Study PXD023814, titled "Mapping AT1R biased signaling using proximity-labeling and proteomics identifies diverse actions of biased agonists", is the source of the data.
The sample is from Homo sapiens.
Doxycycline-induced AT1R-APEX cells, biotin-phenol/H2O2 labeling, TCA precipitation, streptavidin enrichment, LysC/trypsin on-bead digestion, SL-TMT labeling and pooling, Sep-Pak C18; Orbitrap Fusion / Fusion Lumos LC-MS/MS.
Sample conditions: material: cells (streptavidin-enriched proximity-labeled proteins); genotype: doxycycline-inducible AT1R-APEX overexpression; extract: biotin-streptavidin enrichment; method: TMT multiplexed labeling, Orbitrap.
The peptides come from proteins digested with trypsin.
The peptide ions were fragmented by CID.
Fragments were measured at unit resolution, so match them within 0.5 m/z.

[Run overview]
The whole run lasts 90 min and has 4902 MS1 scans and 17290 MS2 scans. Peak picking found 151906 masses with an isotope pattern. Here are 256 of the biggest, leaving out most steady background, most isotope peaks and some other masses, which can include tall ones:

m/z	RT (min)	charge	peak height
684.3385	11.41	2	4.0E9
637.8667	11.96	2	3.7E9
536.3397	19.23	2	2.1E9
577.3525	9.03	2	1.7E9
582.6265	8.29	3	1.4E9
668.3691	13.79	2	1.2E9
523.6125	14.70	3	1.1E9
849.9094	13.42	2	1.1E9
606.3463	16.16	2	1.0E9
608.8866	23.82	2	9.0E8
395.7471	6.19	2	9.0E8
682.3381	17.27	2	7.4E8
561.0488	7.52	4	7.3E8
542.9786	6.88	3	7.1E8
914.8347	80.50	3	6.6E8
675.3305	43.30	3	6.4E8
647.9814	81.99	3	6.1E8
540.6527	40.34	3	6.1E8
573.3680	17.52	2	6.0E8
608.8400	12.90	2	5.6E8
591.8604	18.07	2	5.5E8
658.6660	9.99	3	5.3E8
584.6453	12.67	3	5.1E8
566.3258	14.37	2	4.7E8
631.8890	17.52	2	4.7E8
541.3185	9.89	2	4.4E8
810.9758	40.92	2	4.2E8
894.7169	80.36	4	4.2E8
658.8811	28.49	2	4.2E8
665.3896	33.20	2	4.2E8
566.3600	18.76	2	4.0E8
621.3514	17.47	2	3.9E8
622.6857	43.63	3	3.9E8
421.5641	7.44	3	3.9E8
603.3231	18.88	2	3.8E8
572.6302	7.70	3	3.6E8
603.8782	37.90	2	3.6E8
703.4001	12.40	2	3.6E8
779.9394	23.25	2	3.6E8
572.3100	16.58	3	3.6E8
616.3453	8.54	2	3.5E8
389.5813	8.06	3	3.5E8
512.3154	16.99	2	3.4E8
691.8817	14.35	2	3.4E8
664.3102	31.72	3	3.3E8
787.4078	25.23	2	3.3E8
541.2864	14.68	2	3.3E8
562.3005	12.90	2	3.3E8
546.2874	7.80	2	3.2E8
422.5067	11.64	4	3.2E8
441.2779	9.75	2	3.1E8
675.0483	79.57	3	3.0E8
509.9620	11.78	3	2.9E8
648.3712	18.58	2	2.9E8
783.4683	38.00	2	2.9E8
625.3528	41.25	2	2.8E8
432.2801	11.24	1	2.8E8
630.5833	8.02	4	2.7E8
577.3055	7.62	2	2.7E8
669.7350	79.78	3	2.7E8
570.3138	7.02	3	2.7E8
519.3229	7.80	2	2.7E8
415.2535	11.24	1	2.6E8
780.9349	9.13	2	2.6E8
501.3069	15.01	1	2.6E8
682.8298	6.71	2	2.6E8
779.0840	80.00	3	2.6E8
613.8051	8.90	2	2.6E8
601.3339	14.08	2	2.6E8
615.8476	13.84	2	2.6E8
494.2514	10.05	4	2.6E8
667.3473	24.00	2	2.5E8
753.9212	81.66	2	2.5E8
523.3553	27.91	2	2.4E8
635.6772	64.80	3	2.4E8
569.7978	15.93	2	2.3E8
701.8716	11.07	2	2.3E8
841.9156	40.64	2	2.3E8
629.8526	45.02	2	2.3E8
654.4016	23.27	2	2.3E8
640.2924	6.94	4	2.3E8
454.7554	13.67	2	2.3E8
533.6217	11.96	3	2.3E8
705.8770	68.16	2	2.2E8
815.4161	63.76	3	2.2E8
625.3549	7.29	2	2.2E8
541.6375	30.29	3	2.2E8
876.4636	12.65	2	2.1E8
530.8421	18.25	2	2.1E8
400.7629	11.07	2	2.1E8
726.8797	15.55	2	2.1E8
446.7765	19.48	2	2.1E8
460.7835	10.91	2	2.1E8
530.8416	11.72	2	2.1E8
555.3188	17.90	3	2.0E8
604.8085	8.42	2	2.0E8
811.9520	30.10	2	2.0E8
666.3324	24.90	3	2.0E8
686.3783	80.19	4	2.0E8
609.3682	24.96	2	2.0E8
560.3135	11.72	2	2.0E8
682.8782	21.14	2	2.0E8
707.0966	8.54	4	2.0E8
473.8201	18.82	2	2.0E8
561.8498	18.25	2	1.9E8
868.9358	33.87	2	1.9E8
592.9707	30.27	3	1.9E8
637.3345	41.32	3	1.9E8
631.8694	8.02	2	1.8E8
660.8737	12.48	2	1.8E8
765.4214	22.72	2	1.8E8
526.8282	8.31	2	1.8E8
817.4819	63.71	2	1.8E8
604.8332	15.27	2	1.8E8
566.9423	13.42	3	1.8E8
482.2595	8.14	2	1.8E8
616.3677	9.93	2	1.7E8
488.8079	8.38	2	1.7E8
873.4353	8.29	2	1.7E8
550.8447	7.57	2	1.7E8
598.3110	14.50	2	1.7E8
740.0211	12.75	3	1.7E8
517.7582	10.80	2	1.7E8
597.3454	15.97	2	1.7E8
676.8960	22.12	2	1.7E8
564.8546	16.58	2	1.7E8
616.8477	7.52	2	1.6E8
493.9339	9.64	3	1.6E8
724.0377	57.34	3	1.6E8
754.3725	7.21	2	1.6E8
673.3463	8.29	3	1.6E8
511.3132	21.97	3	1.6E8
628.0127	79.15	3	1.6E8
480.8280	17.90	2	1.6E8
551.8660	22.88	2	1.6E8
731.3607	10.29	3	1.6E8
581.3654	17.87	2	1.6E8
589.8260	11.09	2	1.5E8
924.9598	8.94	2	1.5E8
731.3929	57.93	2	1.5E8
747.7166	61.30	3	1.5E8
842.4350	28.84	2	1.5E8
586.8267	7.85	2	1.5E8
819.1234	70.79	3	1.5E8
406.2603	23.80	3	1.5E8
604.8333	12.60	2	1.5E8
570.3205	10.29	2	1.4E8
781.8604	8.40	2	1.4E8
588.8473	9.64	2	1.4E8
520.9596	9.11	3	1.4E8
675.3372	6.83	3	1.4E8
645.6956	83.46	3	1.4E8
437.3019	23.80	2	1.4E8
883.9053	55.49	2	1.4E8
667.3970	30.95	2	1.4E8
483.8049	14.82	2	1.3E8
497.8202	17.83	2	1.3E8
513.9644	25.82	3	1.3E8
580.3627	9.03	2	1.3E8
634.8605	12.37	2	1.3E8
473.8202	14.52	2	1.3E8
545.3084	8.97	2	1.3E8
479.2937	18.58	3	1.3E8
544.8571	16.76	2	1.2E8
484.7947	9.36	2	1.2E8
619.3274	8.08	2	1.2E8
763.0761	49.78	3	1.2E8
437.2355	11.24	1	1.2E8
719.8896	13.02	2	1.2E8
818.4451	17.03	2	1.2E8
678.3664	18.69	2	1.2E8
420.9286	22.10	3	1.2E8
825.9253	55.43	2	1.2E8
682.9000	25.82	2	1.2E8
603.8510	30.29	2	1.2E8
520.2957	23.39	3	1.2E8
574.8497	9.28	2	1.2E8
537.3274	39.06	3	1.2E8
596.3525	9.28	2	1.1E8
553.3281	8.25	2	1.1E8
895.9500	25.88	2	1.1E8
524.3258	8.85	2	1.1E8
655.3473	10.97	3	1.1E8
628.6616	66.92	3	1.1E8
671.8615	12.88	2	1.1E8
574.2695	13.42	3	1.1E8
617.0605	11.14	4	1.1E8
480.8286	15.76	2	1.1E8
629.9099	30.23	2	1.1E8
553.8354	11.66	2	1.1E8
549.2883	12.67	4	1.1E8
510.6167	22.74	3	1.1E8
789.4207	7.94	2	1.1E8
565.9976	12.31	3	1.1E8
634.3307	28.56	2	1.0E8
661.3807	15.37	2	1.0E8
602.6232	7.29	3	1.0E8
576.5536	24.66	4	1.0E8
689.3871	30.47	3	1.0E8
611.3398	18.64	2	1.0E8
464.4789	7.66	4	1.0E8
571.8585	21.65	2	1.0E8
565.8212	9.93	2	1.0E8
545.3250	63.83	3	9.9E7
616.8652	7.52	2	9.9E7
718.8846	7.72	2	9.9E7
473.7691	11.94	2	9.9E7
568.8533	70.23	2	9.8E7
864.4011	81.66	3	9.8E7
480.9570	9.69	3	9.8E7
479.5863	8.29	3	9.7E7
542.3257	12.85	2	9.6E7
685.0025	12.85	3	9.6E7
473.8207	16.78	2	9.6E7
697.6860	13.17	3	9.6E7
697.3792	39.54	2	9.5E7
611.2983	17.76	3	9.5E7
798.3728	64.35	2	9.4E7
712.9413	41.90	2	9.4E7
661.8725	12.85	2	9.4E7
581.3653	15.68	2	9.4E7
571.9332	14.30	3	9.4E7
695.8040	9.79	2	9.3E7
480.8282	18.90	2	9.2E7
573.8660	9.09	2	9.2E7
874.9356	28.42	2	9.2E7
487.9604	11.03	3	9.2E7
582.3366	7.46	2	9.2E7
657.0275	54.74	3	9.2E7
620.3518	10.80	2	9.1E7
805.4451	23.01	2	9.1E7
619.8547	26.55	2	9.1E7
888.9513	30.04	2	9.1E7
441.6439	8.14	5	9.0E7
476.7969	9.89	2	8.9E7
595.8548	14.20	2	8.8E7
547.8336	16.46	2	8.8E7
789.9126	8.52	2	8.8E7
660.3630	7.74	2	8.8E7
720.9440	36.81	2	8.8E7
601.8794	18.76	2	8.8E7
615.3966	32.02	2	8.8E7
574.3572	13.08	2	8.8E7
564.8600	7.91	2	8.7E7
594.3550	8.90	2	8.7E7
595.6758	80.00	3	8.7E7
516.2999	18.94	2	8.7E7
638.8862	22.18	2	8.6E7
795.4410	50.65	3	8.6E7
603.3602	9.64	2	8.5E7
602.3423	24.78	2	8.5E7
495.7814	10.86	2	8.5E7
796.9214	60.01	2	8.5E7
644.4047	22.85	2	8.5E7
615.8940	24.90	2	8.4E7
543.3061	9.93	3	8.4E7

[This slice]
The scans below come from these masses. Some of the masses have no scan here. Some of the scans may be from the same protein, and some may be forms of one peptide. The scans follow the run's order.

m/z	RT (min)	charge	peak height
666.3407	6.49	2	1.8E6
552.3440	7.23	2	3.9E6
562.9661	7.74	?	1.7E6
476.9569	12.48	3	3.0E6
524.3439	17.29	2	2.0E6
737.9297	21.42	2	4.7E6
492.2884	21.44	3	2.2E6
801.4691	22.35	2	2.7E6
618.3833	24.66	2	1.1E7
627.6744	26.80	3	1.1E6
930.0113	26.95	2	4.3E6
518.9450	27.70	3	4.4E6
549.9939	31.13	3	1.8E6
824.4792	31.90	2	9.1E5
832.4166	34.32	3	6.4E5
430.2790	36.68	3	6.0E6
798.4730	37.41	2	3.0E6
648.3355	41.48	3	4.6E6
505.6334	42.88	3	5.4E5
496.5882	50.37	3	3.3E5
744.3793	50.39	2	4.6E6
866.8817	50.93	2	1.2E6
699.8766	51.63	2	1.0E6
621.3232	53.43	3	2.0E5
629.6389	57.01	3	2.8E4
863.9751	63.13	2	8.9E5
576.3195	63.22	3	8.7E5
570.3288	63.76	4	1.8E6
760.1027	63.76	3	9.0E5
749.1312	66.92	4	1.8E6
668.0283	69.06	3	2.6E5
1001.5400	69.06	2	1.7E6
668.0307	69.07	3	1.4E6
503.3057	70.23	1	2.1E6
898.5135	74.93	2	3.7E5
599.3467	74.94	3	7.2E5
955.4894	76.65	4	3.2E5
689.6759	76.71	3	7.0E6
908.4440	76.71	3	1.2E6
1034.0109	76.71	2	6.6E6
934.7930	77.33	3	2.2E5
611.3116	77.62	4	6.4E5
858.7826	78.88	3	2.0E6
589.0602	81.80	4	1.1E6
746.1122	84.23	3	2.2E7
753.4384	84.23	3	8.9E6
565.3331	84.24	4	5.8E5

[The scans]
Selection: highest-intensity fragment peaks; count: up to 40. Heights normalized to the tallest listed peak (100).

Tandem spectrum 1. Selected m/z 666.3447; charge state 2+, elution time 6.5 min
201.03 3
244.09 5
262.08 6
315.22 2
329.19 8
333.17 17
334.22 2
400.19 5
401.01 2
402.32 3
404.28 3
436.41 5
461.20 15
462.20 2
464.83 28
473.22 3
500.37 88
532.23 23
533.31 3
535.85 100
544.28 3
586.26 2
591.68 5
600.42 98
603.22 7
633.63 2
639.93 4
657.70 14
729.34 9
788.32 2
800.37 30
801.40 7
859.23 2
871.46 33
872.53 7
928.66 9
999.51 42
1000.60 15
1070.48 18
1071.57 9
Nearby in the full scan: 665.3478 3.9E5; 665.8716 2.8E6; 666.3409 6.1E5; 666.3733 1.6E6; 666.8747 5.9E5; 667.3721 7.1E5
Ions assigned: 244.09 (y2-H2O), 262.08 (y2), 315.22 (y3-H2O), 333.17 (y3), 402.32 (b2), 404.28 (y4), 461.20 (y5), 462.20 (y5 isotope), 473.22 (b3), 532.23 (y6), 533.31 (y6 isotope), 544.28 (b4), 586.26 (y7-NH3), 603.22 (y7), 729.34 (b6), 788.32 (y9), 800.37 (b7), 801.40 (b7 isotope), 871.46 (b8), 872.53 (b8 isotope), 928.66 (b9), 999.51 (b10), 1000.60 (b10 isotope), 1070.48 (b11), 1071.57 (b11 isotope)
Proposed sequence: (tmt)-TAAANAAAGAAEN
ID confidence: 0.90

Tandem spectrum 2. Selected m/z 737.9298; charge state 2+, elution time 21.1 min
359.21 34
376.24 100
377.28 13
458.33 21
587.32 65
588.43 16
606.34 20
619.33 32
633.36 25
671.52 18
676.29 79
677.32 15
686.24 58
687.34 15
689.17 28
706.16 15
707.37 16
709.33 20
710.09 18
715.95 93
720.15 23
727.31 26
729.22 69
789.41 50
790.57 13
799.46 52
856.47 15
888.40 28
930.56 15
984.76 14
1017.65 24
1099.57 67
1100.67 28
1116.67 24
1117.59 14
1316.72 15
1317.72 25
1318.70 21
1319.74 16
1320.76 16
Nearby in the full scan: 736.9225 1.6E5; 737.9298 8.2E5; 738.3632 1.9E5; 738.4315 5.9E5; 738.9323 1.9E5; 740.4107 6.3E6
Ions assigned: 359.21 (b1), 376.24 (y1), 377.28 (y1 isotope), 458.33 (b2), 587.32 (b3), 588.43 (b3 isotope), 619.33 (y4), 676.29 (y5), 677.32 (y5 isotope), 686.24 (b4), 687.34 (b4 isotope), 729.22 (p-H2O 2+), 789.41 (y6), 790.57 (y6 isotope), 799.46 (b5), 856.47 (b6), 888.40 (y7), 1017.65 (y8), 1099.57 (b9), 1100.67 (b9 isotope), 1116.67 (y9), 1117.59 (y9 isotope)
Proposed sequence: (tmt)-EVEVIGGADK(tmt)
ID confidence: 0.99

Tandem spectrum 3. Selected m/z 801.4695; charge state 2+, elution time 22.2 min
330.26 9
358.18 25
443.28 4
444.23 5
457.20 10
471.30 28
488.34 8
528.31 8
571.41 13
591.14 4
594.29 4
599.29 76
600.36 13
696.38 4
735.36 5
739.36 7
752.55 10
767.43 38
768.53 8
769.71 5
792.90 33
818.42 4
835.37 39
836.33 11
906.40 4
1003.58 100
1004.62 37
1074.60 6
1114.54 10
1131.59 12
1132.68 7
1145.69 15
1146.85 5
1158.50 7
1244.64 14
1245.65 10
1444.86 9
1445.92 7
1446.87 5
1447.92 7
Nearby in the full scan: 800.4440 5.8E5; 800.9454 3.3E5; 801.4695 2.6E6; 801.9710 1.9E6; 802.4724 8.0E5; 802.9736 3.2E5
Ions assigned: 330.26 (a1), 358.18 (b1), 443.28 (a2), 457.20 (y4), 471.30 (b2), 528.31 (y5), 571.41 (a3), 599.29 (b3), 600.36 (b3 isotope), 696.38 (b4), 739.36 (a5), 767.43 (b5), 768.53 (b5 isotope), 792.90 (p-H2O 2+), 818.42 (y8-NH3), 835.37 (y8), 836.33 (y8 isotope), 906.40 (y9), 1003.58 (y10), 1004.62 (y10 isotope), 1074.60 (b8), 1114.54 (y11-NH3), 1131.59 (y11), 1132.68 (y11 isotope), 1145.69 (b9), 1146.85 (b9 isotope), 1244.64 (y12), 1245.65 (y12 isotope)
Proposed sequence: (tmt)-QLQPAPPLAPQGR
ID confidence: 0.99

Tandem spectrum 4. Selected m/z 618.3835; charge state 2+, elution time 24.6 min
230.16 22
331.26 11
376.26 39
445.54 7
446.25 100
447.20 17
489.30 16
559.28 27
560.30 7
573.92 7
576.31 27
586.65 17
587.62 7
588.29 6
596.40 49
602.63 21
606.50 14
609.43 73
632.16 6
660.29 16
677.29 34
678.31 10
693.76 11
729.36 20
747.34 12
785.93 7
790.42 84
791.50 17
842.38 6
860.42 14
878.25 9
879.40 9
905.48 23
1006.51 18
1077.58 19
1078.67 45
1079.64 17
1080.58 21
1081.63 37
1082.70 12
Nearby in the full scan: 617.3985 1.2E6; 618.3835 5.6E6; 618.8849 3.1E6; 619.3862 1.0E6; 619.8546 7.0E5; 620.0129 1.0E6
Ions assigned: 331.26 (b1), 376.26 (y1), 446.25 (b2), 447.20 (b2 isotope), 489.30 (y2), 559.28 (b3), 560.30 (b3 isotope), 576.31 (y3), 609.43 (p-H2O 2+), 660.29 (b4), 677.29 (y4), 678.31 (y4 isotope), 729.36 (b5-H2O), 747.34 (b5), 790.42 (y5), 791.50 (y5 isotope), 842.38 (b6-H2O), 860.42 (b6), 905.48 (y6)
Proposed sequence: (tmt)-TDLTSLK(tmt)
ID confidence: 0.99

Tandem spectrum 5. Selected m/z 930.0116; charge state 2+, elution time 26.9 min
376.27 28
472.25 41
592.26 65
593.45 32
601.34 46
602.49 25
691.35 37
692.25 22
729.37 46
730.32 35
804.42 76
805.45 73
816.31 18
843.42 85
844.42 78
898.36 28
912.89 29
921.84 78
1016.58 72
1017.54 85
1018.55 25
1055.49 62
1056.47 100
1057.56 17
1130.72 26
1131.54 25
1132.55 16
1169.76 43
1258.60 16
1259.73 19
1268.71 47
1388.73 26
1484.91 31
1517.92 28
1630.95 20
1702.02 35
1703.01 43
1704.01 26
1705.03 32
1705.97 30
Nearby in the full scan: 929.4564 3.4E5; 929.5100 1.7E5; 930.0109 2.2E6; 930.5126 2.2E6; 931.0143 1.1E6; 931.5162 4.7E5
Ions assigned: 376.27 (y1), 472.25 (b2), 592.26 (y3), 593.45 (y3 isotope), 601.34 (b3), 691.35 (y4), 729.37 (b4), 804.42 (y5), 843.42 (b5), 1016.58 (y7), 1055.49 (b7), 1130.72 (y8), 1258.60 (y9)
Proposed sequence: (tmt)-LEEQNPDIVSEK(tmt)
ID confidence: 0.99

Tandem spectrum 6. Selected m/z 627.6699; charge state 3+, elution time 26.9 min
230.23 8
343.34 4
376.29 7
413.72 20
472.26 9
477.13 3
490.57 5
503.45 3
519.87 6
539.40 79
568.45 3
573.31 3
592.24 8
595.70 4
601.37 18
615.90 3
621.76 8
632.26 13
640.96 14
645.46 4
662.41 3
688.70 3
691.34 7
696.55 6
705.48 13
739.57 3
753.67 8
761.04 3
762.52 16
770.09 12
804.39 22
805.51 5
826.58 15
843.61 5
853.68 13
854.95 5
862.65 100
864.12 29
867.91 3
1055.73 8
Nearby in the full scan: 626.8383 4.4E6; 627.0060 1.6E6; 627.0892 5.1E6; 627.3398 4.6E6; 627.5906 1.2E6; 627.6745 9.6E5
Compared with scan 5, this peptide measures about 21.98 Da heavier. Shared peaks include scan 5's b2, b3, y1, y3, y4 and y5.
Ions assigned: 343.34 (b1), 376.29 (y1), 472.26 (b2), 519.87 (y7 2+), 539.40 (b7 2+), 573.31 (a3), 592.24 (y3), 595.70 (b8 2+), 601.37 (b3), 621.76 (p-H2O 3+), 632.26 (y9-NH3 2+ or y9-H2O 2+), 640.96 (y9 2+), 645.46 (b9 2+), 688.70 (b10 2+), 691.34 (y4), 705.48 (y10 2+), 753.67 (b11 2+), 770.09 (y11 2+), 804.39 (y5), 805.51 (y5 isotope)
Proposed sequence: (tmt)-LEEQNPDIVSEK(tmt) + a sodium ion in place of a proton (+21.982 Da) (site open)
ID confidence: 0.90

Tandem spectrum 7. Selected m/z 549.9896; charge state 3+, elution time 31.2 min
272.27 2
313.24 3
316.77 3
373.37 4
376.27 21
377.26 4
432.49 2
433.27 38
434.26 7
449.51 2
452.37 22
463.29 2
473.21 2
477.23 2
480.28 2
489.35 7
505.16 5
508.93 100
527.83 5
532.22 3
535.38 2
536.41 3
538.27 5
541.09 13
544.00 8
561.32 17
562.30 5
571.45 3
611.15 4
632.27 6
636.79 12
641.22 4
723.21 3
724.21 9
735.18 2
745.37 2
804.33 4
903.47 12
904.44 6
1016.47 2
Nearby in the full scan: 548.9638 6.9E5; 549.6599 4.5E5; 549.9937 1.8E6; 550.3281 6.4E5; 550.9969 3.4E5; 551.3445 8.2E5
Ions assigned: 316.77 (y4 2+), 373.37 (y5 2+), 376.27 (y1), 377.26 (y1 isotope), 433.27 (y2), 434.26 (y2 isotope), 452.37 (b6 2+), 489.35 (b2), 508.93 (b7 2+), 535.38 (b8-H2O 2+), 544.00 (p-H2O 3+), 561.32 (y3), 562.30 (y3 isotope), 632.27 (y4), 636.79 (b10 2+), 745.37 (y5), 804.33 (b5), 903.47 (b6), 904.44 (b6 isotope), 1016.47 (b7)
Proposed sequence: (tmt)-MQDTVVLAQGK(tmt)
ID confidence: 0.99

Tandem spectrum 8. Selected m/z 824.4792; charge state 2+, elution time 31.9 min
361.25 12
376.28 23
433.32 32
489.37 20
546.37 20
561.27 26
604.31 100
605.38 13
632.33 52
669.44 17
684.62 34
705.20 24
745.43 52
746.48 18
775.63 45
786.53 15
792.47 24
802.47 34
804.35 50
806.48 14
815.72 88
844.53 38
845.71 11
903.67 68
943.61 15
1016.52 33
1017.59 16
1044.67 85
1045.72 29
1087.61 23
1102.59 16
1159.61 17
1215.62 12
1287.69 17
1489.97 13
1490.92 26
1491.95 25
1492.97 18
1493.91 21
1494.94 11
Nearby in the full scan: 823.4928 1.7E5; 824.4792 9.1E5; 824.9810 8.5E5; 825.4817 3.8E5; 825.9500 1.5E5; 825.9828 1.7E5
The same neutral mass as scan 7, in a different charge state. Shared peaks include that scan's b5, b6, b7, y1, y2, y3, y4 and y5.
Ions assigned: 361.25 (b1), 376.28 (y1), 433.32 (y2), 489.37 (b2), 561.27 (y3), 604.31 (b3), 605.38 (b3 isotope), 632.33 (y4), 705.20 (b4), 745.43 (y5), 746.48 (y5 isotope), 804.35 (b5), 815.72 (p-H2O 2+), 844.53 (y6), 845.71 (y6 isotope), 903.67 (b6), 943.61 (y7), 1016.52 (b7), 1017.59 (b7 isotope), 1044.67 (y8), 1045.72 (y8 isotope), 1087.61 (b8), 1159.61 (y9), 1215.62 (b9), 1287.69 (y10)
Proposed sequence: (tmt)-MQDTVVLAQGK(tmt)
ID confidence: 0.99

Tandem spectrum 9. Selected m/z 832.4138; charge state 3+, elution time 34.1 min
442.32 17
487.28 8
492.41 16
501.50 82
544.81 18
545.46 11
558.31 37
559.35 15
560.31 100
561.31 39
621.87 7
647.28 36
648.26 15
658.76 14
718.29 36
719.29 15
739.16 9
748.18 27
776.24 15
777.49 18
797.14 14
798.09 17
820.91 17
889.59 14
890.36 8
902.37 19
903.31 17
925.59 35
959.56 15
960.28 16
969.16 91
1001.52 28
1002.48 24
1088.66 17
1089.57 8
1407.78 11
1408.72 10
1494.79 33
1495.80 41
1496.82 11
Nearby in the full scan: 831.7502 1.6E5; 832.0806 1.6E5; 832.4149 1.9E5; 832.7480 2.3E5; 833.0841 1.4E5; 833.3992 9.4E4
Ions assigned: 487.28 (b3), 501.50 (y7 2+), 544.81 (y8 2+), 558.31 (b4), 559.35 (b4 isotope), 560.31 (y3), 561.31 (y3 isotope), 621.87 (b10-H2O 2+), 647.28 (y4), 648.26 (y4 isotope), 718.29 (b5), 719.29 (b5 isotope), 776.24 (y5), 889.59 (y14 2+), 902.37 (b7), 959.56 (b16-H2O 2+), 969.16 (y15 2+), 1001.52 (y7), 1088.66 (y8), 1089.57 (y8 isotope), 1494.79 (b12)
Proposed sequence: (tmt)-GSLAC(cam)PSPTC(cam)FSPQESPSK(tmt)
ID confidence: 0.99

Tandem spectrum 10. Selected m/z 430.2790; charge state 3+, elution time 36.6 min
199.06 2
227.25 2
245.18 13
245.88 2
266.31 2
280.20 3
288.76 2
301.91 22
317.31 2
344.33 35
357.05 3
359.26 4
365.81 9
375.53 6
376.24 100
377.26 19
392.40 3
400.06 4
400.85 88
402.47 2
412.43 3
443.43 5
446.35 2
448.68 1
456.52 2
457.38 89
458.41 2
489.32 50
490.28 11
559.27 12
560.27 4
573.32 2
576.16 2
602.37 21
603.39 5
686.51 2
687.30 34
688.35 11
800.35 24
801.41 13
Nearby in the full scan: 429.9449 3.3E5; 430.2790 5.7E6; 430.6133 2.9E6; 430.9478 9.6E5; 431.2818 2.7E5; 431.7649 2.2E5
Ions assigned: 245.18 (y2 2+), 280.20 (b3 2+), 301.91 (y3 2+), 344.33 (b4 2+), 365.81 (y4 2+), 376.24 (y1), 377.26 (y1 isotope), 400.85 (b5 2+), 457.38 (b6 2+), 489.32 (y2), 490.28 (y2 isotope), 559.27 (b3), 560.27 (b3 isotope), 602.37 (y3), 603.39 (y3 isotope), 687.30 (b4), 688.35 (b4 isotope), 800.35 (b5), 801.41 (b5 isotope)
Proposed sequence: (tmt)-ESLQLIK(tmt)
ID confidence: 0.99

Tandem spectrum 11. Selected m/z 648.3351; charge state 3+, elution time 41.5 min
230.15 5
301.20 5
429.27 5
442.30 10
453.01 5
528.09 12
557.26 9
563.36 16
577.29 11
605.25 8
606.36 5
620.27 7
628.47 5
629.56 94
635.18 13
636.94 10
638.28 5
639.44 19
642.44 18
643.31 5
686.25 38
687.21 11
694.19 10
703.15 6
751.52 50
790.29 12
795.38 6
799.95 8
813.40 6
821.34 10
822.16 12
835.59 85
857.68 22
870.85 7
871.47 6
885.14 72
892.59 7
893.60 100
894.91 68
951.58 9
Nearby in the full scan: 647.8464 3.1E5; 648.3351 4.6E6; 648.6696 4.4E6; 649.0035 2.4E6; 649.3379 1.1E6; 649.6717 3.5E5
Ions assigned: no assignments
Proposed sequence: unidentified

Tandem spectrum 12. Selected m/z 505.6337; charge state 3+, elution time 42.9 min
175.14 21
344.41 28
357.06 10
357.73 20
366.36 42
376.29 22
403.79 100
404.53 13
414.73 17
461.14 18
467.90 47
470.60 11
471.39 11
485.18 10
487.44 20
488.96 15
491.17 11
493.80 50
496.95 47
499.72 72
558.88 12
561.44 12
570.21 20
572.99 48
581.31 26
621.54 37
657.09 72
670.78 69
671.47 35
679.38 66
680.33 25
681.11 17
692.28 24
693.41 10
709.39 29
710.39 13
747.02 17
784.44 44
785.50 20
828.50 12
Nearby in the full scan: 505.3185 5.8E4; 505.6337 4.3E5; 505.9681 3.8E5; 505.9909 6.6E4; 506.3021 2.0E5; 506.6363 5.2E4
Ions assigned: 175.14 (y1), 403.79 (b5 2+), 467.90 (b6 2+), 471.39 (b2), 499.72 (p-H2O 3+), 570.21 (b3), 572.99 (b8 2+), 581.31 (y5), 621.54 (b9 2+), 670.78 (b10 2+), 709.39 (y6), 710.39 (y6 isotope)
Proposed sequence: (tmt)-LQVVDQPLPVR with a sodium ion in place of a proton (+21.982 Da); the site is not settled
ID confidence: 0.40

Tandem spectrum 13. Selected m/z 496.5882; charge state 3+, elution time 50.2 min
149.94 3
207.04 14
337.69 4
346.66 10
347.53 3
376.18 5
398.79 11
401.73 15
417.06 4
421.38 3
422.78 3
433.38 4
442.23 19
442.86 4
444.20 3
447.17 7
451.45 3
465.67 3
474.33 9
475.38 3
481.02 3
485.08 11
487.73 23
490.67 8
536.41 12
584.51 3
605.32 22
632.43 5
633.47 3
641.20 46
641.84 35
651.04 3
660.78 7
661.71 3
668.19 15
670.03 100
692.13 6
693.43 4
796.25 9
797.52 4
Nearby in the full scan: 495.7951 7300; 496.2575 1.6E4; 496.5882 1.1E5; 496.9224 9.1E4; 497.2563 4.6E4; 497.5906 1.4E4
Ions assigned: 149.94 (y1), 207.04 (y2), 346.66 (b4 2+), 398.79 (y7 2+), 401.73 (b5-H2O 2+), 417.06 (y4), 442.23 (y8 2+), 490.67 (p-H2O 3+), 536.41 (b7 2+), 605.32 (b3), 641.20 (b9 2+), 668.19 (y6), 670.03 (b10 2+), 692.13 (b4), 796.25 (y7)
Proposed sequence: (tmt)-FDLSQNHPLGM
ID confidence: 0.99

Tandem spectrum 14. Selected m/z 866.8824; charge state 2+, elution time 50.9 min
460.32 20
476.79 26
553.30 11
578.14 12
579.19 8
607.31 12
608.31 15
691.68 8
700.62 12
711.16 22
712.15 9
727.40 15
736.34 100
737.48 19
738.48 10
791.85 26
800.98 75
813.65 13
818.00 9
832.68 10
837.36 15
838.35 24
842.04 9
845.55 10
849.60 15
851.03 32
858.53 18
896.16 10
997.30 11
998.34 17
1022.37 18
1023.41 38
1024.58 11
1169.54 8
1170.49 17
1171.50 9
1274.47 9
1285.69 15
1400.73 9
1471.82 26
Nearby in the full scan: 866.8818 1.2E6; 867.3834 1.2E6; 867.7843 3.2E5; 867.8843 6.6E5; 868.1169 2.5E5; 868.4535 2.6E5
Ions assigned: 460.32 (b2), 607.31 (b3), 711.16 (y6), 712.15 (y6 isotope), 736.34 (b4), 737.48 (b4 isotope), 837.36 (b5), 896.16 (y8), 997.30 (y9), 1022.37 (b7), 1169.54 (b8)
Proposed sequence: (tmt)-MVFETGQFDDAED
ID confidence: 0.99

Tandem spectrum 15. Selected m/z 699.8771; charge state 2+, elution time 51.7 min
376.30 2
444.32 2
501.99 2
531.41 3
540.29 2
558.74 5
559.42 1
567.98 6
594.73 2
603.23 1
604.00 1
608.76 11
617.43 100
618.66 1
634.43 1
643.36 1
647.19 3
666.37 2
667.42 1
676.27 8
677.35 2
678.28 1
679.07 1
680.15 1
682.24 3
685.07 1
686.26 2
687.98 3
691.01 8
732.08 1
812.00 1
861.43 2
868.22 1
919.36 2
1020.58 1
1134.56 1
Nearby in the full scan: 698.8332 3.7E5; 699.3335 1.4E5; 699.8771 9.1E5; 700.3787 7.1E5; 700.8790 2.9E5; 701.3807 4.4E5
Ions assigned: 531.41 (b3), 608.76 (y5), 676.27 (b4-H2O), 677.35 (b4-H2O isotope), 691.01 (p-H2O 2+), 919.36 (b6)
Proposed sequence: (tmt)-TLSYPQTNVF
ID confidence: 0.99

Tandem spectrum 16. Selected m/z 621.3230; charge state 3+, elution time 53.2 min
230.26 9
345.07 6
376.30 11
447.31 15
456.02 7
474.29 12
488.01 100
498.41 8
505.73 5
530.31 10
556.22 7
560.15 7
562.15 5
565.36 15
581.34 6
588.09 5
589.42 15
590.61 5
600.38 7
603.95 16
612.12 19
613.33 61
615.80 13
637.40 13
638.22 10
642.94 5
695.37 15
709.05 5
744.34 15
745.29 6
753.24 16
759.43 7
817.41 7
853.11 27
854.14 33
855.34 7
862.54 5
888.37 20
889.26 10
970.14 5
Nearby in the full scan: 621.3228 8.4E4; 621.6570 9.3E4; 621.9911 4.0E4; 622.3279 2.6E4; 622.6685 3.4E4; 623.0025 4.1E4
Ions assigned: 345.07 (b1), 376.30 (y1), 474.29 (b2), 488.01 (y6 2+), 613.33 (b9 2+), 637.40 (y3), 695.37 (y10 2+), 744.34 (b11 2+), 759.43 (y11 2+), 888.37 (b6), 889.26 (b6 isotope)
Proposed sequence: (tmt)-DEISVDSLDFNK(tmt) plus a sodium ion in place of a proton (+21.982 Da), site not determined
ID confidence: 0.90

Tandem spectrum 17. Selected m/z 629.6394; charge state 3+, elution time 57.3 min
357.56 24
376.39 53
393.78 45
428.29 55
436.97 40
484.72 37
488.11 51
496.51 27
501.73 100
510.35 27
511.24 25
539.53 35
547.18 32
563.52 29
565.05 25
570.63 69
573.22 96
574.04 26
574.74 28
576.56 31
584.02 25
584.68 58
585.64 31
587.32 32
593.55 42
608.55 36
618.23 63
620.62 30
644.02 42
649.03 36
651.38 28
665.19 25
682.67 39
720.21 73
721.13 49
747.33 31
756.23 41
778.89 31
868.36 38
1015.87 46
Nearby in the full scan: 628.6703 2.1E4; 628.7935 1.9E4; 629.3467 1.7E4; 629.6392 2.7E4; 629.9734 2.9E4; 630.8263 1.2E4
Ions assigned: 393.78 (b5 2+), 573.22 (y5), 574.04 (y5 isotope), 584.68 (b8 2+), 608.55 (y10 2+), 720.21 (y6), 778.89 (b11 2+)
Proposed sequence: (tmt)-C(cam)GHSDSFFFIEVGR
ID confidence: 0.99

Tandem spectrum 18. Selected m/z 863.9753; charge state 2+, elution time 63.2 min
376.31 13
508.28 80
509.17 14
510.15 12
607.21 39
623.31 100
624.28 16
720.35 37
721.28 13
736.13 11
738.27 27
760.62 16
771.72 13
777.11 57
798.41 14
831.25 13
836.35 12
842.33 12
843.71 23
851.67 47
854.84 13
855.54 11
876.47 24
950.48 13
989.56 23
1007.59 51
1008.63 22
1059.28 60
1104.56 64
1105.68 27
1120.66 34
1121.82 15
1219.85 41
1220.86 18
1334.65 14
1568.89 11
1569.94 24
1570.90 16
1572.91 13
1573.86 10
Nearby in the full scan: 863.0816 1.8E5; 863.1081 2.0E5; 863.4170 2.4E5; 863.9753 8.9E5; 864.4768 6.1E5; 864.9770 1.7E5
Ions assigned: 376.31 (y1), 508.28 (b2), 509.17 (b2 isotope), 607.21 (b3), 623.31 (y3), 624.28 (y3 isotope), 720.35 (b4), 721.28 (b4 isotope), 738.27 (y4), 777.11 (b5), 851.67 (y5), 854.84 (p-H2O 2+), 876.47 (b6), 950.48 (y6), 989.56 (b7), 1007.59 (y7), 1008.63 (y7 isotope), 1104.56 (b8), 1105.68 (b8 isotope), 1120.66 (y8), 1121.82 (y8 isotope), 1219.85 (y9), 1220.86 (y9 isotope), 1334.65 (y10)
Proposed sequence: (tmt)-YDVLGVIDSC(cam)K(tmt)
ID confidence: 0.99

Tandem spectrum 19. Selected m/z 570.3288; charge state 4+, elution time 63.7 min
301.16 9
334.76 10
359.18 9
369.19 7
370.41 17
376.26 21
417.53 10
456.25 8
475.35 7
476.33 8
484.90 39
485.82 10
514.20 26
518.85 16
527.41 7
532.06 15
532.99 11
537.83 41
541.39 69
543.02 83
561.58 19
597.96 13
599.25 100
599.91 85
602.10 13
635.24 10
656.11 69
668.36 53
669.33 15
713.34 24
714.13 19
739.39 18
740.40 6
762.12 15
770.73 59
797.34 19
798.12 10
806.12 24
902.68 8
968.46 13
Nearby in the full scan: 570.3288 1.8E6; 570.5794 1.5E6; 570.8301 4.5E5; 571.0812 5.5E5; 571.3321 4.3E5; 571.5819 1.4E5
Ions assigned: 359.18 (b1), 369.19 (y4 2+), 376.26 (y1), 456.25 (b2), 475.35 (y2), 484.90 (b7 2+), 514.20 (y11 3+), 537.83 (y12 3+), 541.39 (b8 2+ or a3), 543.02 (y7 2+), 597.96 (b9 2+), 599.25 (y8 2+), 656.11 (y9 2+), 668.36 (b4), 669.33 (b4 isotope), 713.34 (y10 2+), 739.39 (b5), 740.40 (b5 isotope), 770.73 (y11 2+), 806.12 (y12 2+), 902.68 (b14 2+), 968.46 (b7)
Proposed sequence: (tmt)-EPLVANDILNHPNFVK(tmt)
ID confidence: 0.99

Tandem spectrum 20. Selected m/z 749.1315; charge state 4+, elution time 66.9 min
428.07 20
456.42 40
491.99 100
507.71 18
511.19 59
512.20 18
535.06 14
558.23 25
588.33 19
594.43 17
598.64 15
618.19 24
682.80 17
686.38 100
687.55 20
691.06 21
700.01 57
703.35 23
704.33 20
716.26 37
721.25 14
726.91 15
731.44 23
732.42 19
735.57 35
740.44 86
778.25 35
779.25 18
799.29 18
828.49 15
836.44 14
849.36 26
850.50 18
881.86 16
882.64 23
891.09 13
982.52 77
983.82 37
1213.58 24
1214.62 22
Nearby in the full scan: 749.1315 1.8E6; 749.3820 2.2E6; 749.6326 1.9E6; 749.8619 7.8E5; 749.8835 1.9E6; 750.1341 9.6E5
Ions assigned: 456.42 (b8 2+), 511.19 (y4), 512.20 (y4 isotope), 558.23 (b4), 686.38 (b5), 687.55 (b5 isotope), 703.35 (y6-H2O), 721.25 (y6), 778.25 (y7), 779.25 (y7 isotope), 836.44 (b7-H2O), 849.36 (y8), 850.50 (y8 isotope), 881.86 (b16-H2O 2+), 891.09 (b16 2+), 982.52 (b9), 1213.58 (y12), 1214.62 (y12 isotope)
Proposed sequence: (tmt)-GSIAQPAGAPQPQSTC(cam)PPAVAGPLPTMY
ID confidence: 0.90

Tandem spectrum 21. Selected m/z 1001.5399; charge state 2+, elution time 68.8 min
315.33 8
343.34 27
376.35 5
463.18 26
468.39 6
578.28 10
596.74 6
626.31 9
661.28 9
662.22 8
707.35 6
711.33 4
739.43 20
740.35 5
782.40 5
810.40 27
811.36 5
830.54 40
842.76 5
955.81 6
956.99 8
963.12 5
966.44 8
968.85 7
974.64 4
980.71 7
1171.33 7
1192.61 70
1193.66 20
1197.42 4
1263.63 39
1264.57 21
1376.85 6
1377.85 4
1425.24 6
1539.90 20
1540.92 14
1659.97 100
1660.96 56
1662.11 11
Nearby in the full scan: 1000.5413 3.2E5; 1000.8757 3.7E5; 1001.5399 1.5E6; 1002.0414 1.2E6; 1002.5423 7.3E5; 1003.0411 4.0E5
Ions assigned: 315.33 (a1), 343.34 (b1), 376.35 (y1), 463.18 (y2), 578.28 (y3), 596.74 (y8 2+), 626.31 (b3), 707.35 (y4), 711.33 (a4), 739.43 (b4), 740.35 (b4 isotope), 782.40 (a5), 810.40 (b5), 811.36 (b5 isotope), 830.54 (y12 2+), 966.44 (y6), 1192.61 (y8), 1193.66 (y8 isotope), 1263.63 (y9), 1264.57 (y9 isotope), 1376.85 (y10), 1377.85 (y10 isotope), 1539.90 (b11), 1540.92 (b11 isotope), 1659.97 (y12), 1660.96 (y12 isotope)
Proposed sequence: (tmt)-IPWIAPEC(cam)VEDSK(tmt)
ID confidence: 0.99

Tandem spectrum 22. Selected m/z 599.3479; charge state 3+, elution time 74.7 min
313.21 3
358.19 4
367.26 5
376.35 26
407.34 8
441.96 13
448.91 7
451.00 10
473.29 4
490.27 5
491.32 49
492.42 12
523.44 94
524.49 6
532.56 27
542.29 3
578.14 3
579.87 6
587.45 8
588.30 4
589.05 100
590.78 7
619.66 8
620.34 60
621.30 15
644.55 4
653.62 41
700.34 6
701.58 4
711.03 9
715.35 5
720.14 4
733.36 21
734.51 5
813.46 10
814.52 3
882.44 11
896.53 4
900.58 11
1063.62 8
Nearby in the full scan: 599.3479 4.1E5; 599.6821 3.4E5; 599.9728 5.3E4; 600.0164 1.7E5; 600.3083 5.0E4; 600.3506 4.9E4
Ions assigned: 358.19 (b1), 367.26 (y4 2+), 376.35 (y1), 407.34 (b6 2+), 441.96 (b7-H2O 2+), 448.91 (y5 2+), 451.00 (b7 2+), 473.29 (y2-H2O), 491.32 (y2), 523.44 (b8-H2O 2+), 532.56 (b8 2+), 542.29 (b3), 579.87 (b9-H2O 2+), 589.05 (b9 2+), 620.34 (y3), 621.30 (y3 isotope), 644.55 (b10-H2O 2+), 653.62 (b10 2+), 700.34 (b5), 711.03 (b11 2+ or y11-H2O 2+), 715.35 (y4-H2O), 720.14 (y11 2+), 733.36 (y4), 734.51 (y4 isotope), 813.46 (b6), 814.52 (b6 isotope), 882.44 (b7-H2O), 896.53 (y5), 900.58 (b7), 1063.62 (b8)
Proposed sequence: (tmt)-QLASALSYLEDK(tmt)
ID confidence: 0.90

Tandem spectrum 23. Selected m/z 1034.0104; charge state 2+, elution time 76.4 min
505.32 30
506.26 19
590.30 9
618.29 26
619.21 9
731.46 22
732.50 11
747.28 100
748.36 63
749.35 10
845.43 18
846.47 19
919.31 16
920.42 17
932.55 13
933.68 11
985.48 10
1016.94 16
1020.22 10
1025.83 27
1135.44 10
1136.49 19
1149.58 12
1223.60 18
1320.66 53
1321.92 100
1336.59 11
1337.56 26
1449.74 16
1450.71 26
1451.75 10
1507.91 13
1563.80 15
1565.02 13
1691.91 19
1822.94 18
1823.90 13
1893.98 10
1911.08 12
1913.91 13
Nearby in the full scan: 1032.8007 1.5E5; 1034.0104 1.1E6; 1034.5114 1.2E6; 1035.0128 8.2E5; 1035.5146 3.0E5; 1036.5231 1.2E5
Ions assigned: 505.32 (b2), 590.30 (a3), 618.29 (b3), 619.21 (b3 isotope), 731.46 (b4), 732.50 (b4 isotope), 747.28 (y5), 748.36 (y5 isotope), 845.43 (b5), 919.31 (y7), 932.55 (b6), 1025.83 (p-NH3 2+), 1135.44 (y9), 1320.66 (b10), 1336.59 (y11), 1449.74 (y12)
Proposed sequence: (tmt)-FQILNSSEGDWWEAR
ID confidence: 0.99

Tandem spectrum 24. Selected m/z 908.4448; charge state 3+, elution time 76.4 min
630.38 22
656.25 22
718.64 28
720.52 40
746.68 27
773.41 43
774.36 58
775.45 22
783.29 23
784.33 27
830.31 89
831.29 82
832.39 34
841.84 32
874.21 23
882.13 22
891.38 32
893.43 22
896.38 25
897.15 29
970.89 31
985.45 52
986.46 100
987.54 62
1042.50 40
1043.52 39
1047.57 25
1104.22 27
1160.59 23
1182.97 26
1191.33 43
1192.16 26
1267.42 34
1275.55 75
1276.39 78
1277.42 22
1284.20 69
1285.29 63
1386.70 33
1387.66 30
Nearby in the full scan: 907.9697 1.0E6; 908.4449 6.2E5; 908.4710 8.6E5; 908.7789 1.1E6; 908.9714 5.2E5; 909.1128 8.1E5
Ions assigned: no assignments
Proposed sequence: no peptide assigned

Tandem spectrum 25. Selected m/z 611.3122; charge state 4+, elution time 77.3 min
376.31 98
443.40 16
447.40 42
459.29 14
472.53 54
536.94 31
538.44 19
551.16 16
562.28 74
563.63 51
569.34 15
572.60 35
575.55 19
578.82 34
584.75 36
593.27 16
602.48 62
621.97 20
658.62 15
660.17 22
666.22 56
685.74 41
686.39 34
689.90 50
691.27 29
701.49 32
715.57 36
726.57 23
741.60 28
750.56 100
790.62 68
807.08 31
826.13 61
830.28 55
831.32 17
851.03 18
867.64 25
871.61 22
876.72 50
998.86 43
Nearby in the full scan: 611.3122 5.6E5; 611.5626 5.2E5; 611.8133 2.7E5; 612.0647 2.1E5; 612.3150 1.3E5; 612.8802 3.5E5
Ions assigned: no assignments
Proposed sequence: no peptide assigned

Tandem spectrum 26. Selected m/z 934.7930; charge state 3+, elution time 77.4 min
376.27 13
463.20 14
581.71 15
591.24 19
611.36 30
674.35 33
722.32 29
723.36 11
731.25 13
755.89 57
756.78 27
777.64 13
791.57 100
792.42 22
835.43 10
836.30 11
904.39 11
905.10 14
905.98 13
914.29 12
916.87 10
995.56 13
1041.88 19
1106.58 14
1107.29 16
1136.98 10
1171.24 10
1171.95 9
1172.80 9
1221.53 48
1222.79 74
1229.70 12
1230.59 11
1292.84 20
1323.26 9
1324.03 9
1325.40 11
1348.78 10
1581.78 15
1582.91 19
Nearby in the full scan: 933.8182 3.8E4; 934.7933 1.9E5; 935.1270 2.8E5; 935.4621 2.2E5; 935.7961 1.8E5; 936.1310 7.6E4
Ions assigned: 376.27 (y1), 463.20 (y2), 581.71 (b8 2+), 591.24 (y3), 611.36 (y8 2+), 674.35 (b9 2+), 722.32 (y4), 723.36 (y4 isotope), 731.25 (b4), 755.89 (b10 2+), 791.57 (b11 2+), 835.43 (y5), 904.39 (b13 2+), 995.56 (y6), 1106.58 (b16 2+ or y7-H2O), 1171.95 (y17 2+), 1221.53 (y8), 1229.70 (y18 2+), 1581.78 (b11)
Proposed sequence: (tmt)-DDRDSPVFWYAPEC(cam)LMQSK(tmt)
ID confidence: 0.99

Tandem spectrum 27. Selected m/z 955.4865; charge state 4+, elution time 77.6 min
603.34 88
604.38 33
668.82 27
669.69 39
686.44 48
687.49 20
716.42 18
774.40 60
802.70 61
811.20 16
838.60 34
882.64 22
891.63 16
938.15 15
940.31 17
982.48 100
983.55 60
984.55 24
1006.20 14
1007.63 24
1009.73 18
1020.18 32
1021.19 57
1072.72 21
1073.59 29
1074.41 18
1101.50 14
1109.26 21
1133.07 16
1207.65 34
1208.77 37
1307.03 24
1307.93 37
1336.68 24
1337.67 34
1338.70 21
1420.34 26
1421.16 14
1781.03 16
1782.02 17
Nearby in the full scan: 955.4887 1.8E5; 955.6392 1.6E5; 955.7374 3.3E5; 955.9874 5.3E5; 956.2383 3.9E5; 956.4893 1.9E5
Against scan 20, the neutral mass is about 825.42 Da heavier. The peaks in common include that scan's b5 and b9. Shifted by that mass: scan 20's y4 to 1336.68 (y11 here).
Ions assigned: 603.34 (y5), 604.38 (y5 isotope), 668.82 (y11 2+), 686.44 (b5), 687.49 (b5 isotope), 716.42 (y6), 802.70 (y14 2+), 811.20 (b15 2+), 982.48 (b9), 983.55 (b9 isotope), 1007.63 (y8), 1020.18 (y19 2+), 1207.65 (b11), 1307.03 (y24 2+), 1336.68 (y11), 1781.03 (b16), 1782.02 (b16 isotope)
Proposed sequence: (tmt)-GSIAQPAGAPQPQSTC(cam)PPAVAGPLPTMYQIPEMAR
ID confidence: 0.90

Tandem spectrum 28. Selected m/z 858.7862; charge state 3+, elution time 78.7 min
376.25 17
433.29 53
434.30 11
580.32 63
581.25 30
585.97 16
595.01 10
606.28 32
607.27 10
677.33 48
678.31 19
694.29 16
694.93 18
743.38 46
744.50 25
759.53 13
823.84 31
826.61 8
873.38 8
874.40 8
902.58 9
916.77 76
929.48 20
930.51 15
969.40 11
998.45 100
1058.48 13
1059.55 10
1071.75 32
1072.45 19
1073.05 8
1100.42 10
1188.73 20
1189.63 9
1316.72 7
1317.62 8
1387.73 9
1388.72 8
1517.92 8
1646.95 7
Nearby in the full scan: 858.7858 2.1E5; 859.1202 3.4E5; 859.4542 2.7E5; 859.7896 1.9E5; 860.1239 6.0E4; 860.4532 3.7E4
Ions assigned: 376.25 (y1), 433.29 (y2), 434.30 (y2 isotope), 580.32 (y3), 581.25 (y3 isotope), 585.97 (b9-H2O 2+), 595.01 (b9 2+), 606.28 (b3), 607.27 (b3 isotope), 677.33 (b4), 678.31 (b4 isotope), 694.29 (b11 2+ or y9 2+), 743.38 (y4), 744.50 (y4 isotope), 823.84 (b13 2+), 873.38 (b6), 916.77 (b14 2+), 929.48 (y5), 998.45 (b15 2+), 1058.48 (y6), 1059.55 (y6 isotope), 1071.75 (b16 2+), 1100.42 (b17 2+), 1188.73 (b9), 1189.63 (b9 isotope), 1316.72 (b10), 1387.73 (b11), 1388.72 (b11 isotope)
Proposed sequence: (tmt)-NYVAPVDSIQAEEWYFGK(tmt)
ID confidence: 0.90

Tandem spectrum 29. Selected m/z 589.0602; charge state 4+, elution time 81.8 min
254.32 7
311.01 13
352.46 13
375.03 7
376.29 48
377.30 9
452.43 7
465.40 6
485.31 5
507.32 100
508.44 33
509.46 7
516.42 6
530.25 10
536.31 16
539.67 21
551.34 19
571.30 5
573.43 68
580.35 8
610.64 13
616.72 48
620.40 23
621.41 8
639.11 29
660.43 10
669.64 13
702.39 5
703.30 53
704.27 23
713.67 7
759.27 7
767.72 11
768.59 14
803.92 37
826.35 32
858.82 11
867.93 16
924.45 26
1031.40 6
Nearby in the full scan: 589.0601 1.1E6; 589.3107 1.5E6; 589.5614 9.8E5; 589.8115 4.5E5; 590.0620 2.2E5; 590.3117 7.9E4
Ions assigned: 254.32 (y2 2+), 375.03 (y4 2+), 376.29 (y1), 377.30 (y1 isotope), 465.40 (b7 2+), 485.31 (b3), 507.32 (y2), 508.44 (y2 isotope), 573.43 (b9-H2O 2+), 620.40 (y3), 621.41 (y3 isotope), 639.11 (b10 2+), 660.43 (y9-H2O 2+), 669.64 (y9 2+), 703.30 (b11 2+ or b5), 767.72 (b12 2+), 826.35 (y12 2+), 924.45 (b15 2+)
Proposed sequence: (tmt)-PGTMSPESFLEEAQIMK(tmt)
ID confidence: 0.99

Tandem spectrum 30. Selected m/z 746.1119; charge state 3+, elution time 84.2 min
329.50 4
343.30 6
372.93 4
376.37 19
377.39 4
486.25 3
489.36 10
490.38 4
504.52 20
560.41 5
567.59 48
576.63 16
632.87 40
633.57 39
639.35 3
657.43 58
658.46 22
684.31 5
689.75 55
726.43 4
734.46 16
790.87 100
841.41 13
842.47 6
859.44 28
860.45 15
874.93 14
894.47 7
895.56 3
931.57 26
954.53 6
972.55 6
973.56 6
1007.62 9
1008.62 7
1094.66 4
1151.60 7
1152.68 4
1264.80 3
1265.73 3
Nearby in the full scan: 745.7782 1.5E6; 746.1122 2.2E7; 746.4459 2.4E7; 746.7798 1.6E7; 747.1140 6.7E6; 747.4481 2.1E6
Ions assigned: 343.30 (b1), 372.93 (y5 2+), 376.37 (y1), 377.39 (y1 isotope), 489.36 (y2), 490.38 (y2 isotope), 504.52 (b7 2+), 560.41 (y3), 567.59 (b9-H2O 2+), 576.63 (b9 2+), 632.87 (b10 2+), 639.35 (y4-H2O), 657.43 (y4), 658.46 (y4 isotope), 684.31 (b4), 689.75 (b11 2+), 726.43 (y5-H2O), 790.87 (b13 2+), 841.41 (y6-H2O), 859.44 (y6), 860.45 (y6 isotope), 874.93 (b15 2+), 894.47 (b6), 895.56 (b6 isotope), 954.53 (y7-H2O), 972.55 (y7), 1007.62 (b7), 1008.62 (b7 isotope), 1094.66 (b8), 1151.60 (b9), 1152.68 (b9 isotope), 1264.80 (b10), 1265.73 (b10 isotope)
Proposed sequence: (tmt)-LPEDPLLSGLLDSPALK(tmt)
ID confidence: 0.99

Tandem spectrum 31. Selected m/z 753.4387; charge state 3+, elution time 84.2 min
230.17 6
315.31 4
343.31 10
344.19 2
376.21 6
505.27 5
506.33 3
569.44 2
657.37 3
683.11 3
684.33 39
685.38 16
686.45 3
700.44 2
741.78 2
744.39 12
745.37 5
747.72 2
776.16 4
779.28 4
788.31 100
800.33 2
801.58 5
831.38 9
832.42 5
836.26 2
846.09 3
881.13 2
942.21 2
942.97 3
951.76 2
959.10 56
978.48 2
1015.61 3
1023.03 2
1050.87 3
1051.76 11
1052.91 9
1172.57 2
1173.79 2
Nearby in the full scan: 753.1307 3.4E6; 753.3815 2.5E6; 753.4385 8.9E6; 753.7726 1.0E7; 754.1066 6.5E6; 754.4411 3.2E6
Relative to scan 30, the neutral mass is about 21.98 Da heavier. Recurring here: that scan's b1, b4, y1 and y4. Moved by the same mass, divided by the ion's charge: that scan's b13 2+ to 801.58.
Ions assigned: 315.31 (a1), 343.31 (b1), 376.21 (y1), 569.44 (b3), 657.37 (y4), 683.11 (y11 2+), 684.33 (b4), 685.38 (b4 isotope), 744.39 (y5), 745.37 (y5 isotope), 788.31 (y13 2+), 801.58 (b13 2+), 942.21 (b16 2+)
Proposed sequence: (tmt)-LPEDPLLSGLLDSPALK(tmt), carrying a sodium ion in place of a proton (+21.982 Da) at an undetermined site
ID confidence: 0.90

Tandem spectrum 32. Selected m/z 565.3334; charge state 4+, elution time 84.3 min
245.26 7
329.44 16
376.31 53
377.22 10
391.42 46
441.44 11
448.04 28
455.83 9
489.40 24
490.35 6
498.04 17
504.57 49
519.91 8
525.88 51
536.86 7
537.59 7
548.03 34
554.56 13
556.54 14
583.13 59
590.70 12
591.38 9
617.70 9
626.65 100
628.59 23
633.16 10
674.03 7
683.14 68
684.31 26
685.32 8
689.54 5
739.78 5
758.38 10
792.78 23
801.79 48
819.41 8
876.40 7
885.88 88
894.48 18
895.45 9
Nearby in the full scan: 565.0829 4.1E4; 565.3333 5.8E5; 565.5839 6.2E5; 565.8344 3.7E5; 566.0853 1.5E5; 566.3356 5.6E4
Same neutral mass as scan 31, in a different charge state and at about the same time. The peaks in common include scan 31's b13 2+, y1 and y11 2+.
Ions assigned: 245.26 (y2 2+), 329.44 (y4 2+), 376.31 (y1), 377.22 (y1 isotope), 391.42 (b5 2+), 441.44 (y6 2+), 489.40 (y2), 490.35 (y2 isotope), 498.04 (y7 2+), 548.03 (b8 2+), 554.56 (y8 2+), 583.13 (y9 2+), 626.65 (y10 2+), 633.16 (b10 2+), 674.03 (y11-H2O 2+), 683.14 (y11 2+), 689.54 (b11 2+), 739.78 (y12 2+), 758.38 (b12 2+), 801.79 (b13 2+), 885.88 (b15 2+), 894.48 (b6), 895.45 (b6 isotope)
Proposed sequence: (tmt)-LPEDPLLSGLLDSPALK(tmt) plus a sodium ion in place of a proton (+21.982 Da), site not determined
ID confidence: 0.90

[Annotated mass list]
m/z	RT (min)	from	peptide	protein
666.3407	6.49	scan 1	(tmt)-TAAANAAAGAAEN	SCAMP3
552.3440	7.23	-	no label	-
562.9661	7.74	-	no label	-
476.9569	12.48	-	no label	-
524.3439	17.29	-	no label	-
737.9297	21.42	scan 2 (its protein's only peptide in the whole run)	(tmt)-EVEVIGGADK(tmt)	TK1 (rests on one peptide)
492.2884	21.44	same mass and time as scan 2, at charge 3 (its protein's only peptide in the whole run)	(tmt)-EVEVIGGADK(tmt)	TK1 (rests on one peptide)
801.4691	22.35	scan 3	(tmt)-QLQPAPPLAPQGR	IRS2
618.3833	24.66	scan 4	(tmt)-TDLTSLK(tmt)	GPRIN1
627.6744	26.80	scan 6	(tmt)-LEEQNPDIVSEK(tmt) with a sodium ion in place of a proton (+21.982 Da); the site is not settled	JAK1
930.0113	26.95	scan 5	(tmt)-LEEQNPDIVSEK(tmt)	JAK1
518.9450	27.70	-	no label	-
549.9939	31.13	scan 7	(tmt)-MQDTVVLAQGK(tmt)	PPFIBP1
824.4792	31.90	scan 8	(tmt)-MQDTVVLAQGK(tmt)	PPFIBP1
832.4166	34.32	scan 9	(tmt)-GSLAC(cam)PSPTC(cam)FSPQESPSK(tmt)	GPRIN1
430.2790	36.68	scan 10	(tmt)-ESLQLIK(tmt)	FYN
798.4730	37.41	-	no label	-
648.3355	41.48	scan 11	no label	-
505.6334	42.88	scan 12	(tmt)-LQVVDQPLPVR with a sodium ion in place of a proton (+21.982 Da); the site is not settled (only a guess)	FASN, if the peptide is right
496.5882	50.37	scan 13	(tmt)-FDLSQNHPLGM	FASN
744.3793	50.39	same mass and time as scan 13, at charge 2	(tmt)-FDLSQNHPLGM	FASN
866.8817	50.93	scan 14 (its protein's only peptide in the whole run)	(tmt)-MVFETGQFDDAED	COPRS (rests on one peptide)
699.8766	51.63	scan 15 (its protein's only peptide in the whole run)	(tmt)-TLSYPQTNVF	RHOG (rests on one peptide)
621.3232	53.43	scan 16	(tmt)-DEISVDSLDFNK(tmt) plus a sodium ion in place of a proton (+21.982 Da), site not determined	PPP2R2A (or a close relative)
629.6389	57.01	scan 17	(tmt)-C(cam)GHSDSFFFIEVGR	IRS2
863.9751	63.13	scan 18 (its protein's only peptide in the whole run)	(tmt)-YDVLGVIDSC(cam)K(tmt)	MAGI1 (rests on one peptide)
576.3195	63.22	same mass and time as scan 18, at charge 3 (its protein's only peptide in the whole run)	(tmt)-YDVLGVIDSC(cam)K(tmt)	MAGI1 (rests on one peptide)
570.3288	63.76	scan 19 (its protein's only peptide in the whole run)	(tmt)-EPLVANDILNHPNFVK(tmt)	CACHD1 (rests on one peptide)
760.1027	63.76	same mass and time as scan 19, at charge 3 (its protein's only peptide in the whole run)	(tmt)-EPLVANDILNHPNFVK(tmt)	CACHD1 (rests on one peptide)
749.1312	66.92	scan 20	(tmt)-GSIAQPAGAPQPQSTC(cam)PPAVAGPLPTMY	NOTCH2
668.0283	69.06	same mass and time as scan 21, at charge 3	(tmt)-IPWIAPEC(cam)VEDSK(tmt)	JAK1
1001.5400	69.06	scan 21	(tmt)-IPWIAPEC(cam)VEDSK(tmt)	JAK1
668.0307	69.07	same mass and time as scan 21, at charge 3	(tmt)-IPWIAPEC(cam)VEDSK(tmt)	JAK1
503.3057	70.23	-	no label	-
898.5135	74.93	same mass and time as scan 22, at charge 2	(tmt)-QLASALSYLEDK(tmt)	JAK1
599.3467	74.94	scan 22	(tmt)-QLASALSYLEDK(tmt)	JAK1
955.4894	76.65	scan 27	(tmt)-GSIAQPAGAPQPQSTC(cam)PPAVAGPLPTMYQIPEMAR	NOTCH2
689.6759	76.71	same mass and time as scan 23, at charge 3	(tmt)-FQILNSSEGDWWEAR	FYN
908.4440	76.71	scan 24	no label	-
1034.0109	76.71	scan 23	(tmt)-FQILNSSEGDWWEAR	FYN
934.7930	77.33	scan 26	(tmt)-DDRDSPVFWYAPEC(cam)LMQSK(tmt)	JAK1
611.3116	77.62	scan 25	no label	-
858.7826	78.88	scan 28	(tmt)-NYVAPVDSIQAEEWYFGK(tmt)	FYN (or a close relative)
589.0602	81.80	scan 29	(tmt)-PGTMSPESFLEEAQIMK(tmt)	FYN
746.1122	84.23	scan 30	(tmt)-LPEDPLLSGLLDSPALK(tmt)	FASN
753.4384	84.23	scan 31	(tmt)-LPEDPLLSGLLDSPALK(tmt) with a sodium ion in place of a proton (+21.982 Da); the site is not settled	FASN
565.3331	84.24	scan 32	(tmt)-LPEDPLLSGLLDSPALK(tmt) with a sodium ion in place of a proton (+21.982 Da) (unlocalised)	FASN

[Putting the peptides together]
- Scans 3 and 17: 2 peptides of Insulin receptor substrate 2 (IRS2, Q9Y4H2). These scans cover residues 248-261 and 1206-1218 of its 1338 residues.
- Scans 4 and 9: 2 peptides of G protein-regulated inducer of neurite outgrowth 1 (GPRIN1, Q7Z2K8). These scans cover residues 89-107 and 400-406 of its 1008 residues.
- Scans 5, 6, 21, 22 and 26: 4 peptides of Tyrosine-protein kinase JAK1 (JAK1, P23458). These scans cover residues 697-708, 756-768, 848-859 and 1039-1057 of its 1154 residues.
- Scans 10, 23, 28 and 29: 4 peptides of Tyrosine-protein kinase Fyn (FYN, P06241). These scans cover residues 109-123, 136-153, 269-275 and 303-319 of its 537 residues. 1 of the peptides could also come from a close relative.
- Scans 13, 30, 31 and 32: 2 peptides of Fatty acid synthase (FASN, P49327). These scans cover residues 1209-1225 and 1772-1782 of its 2511 residues. Scan 12 may belong here too.
- Scans 20 and 27: 2 peptides of Neurogenic locus notch homolog protein 2 (NOTCH2, Q04721). These scans cover residues 2313-2347 of its 2471 residues.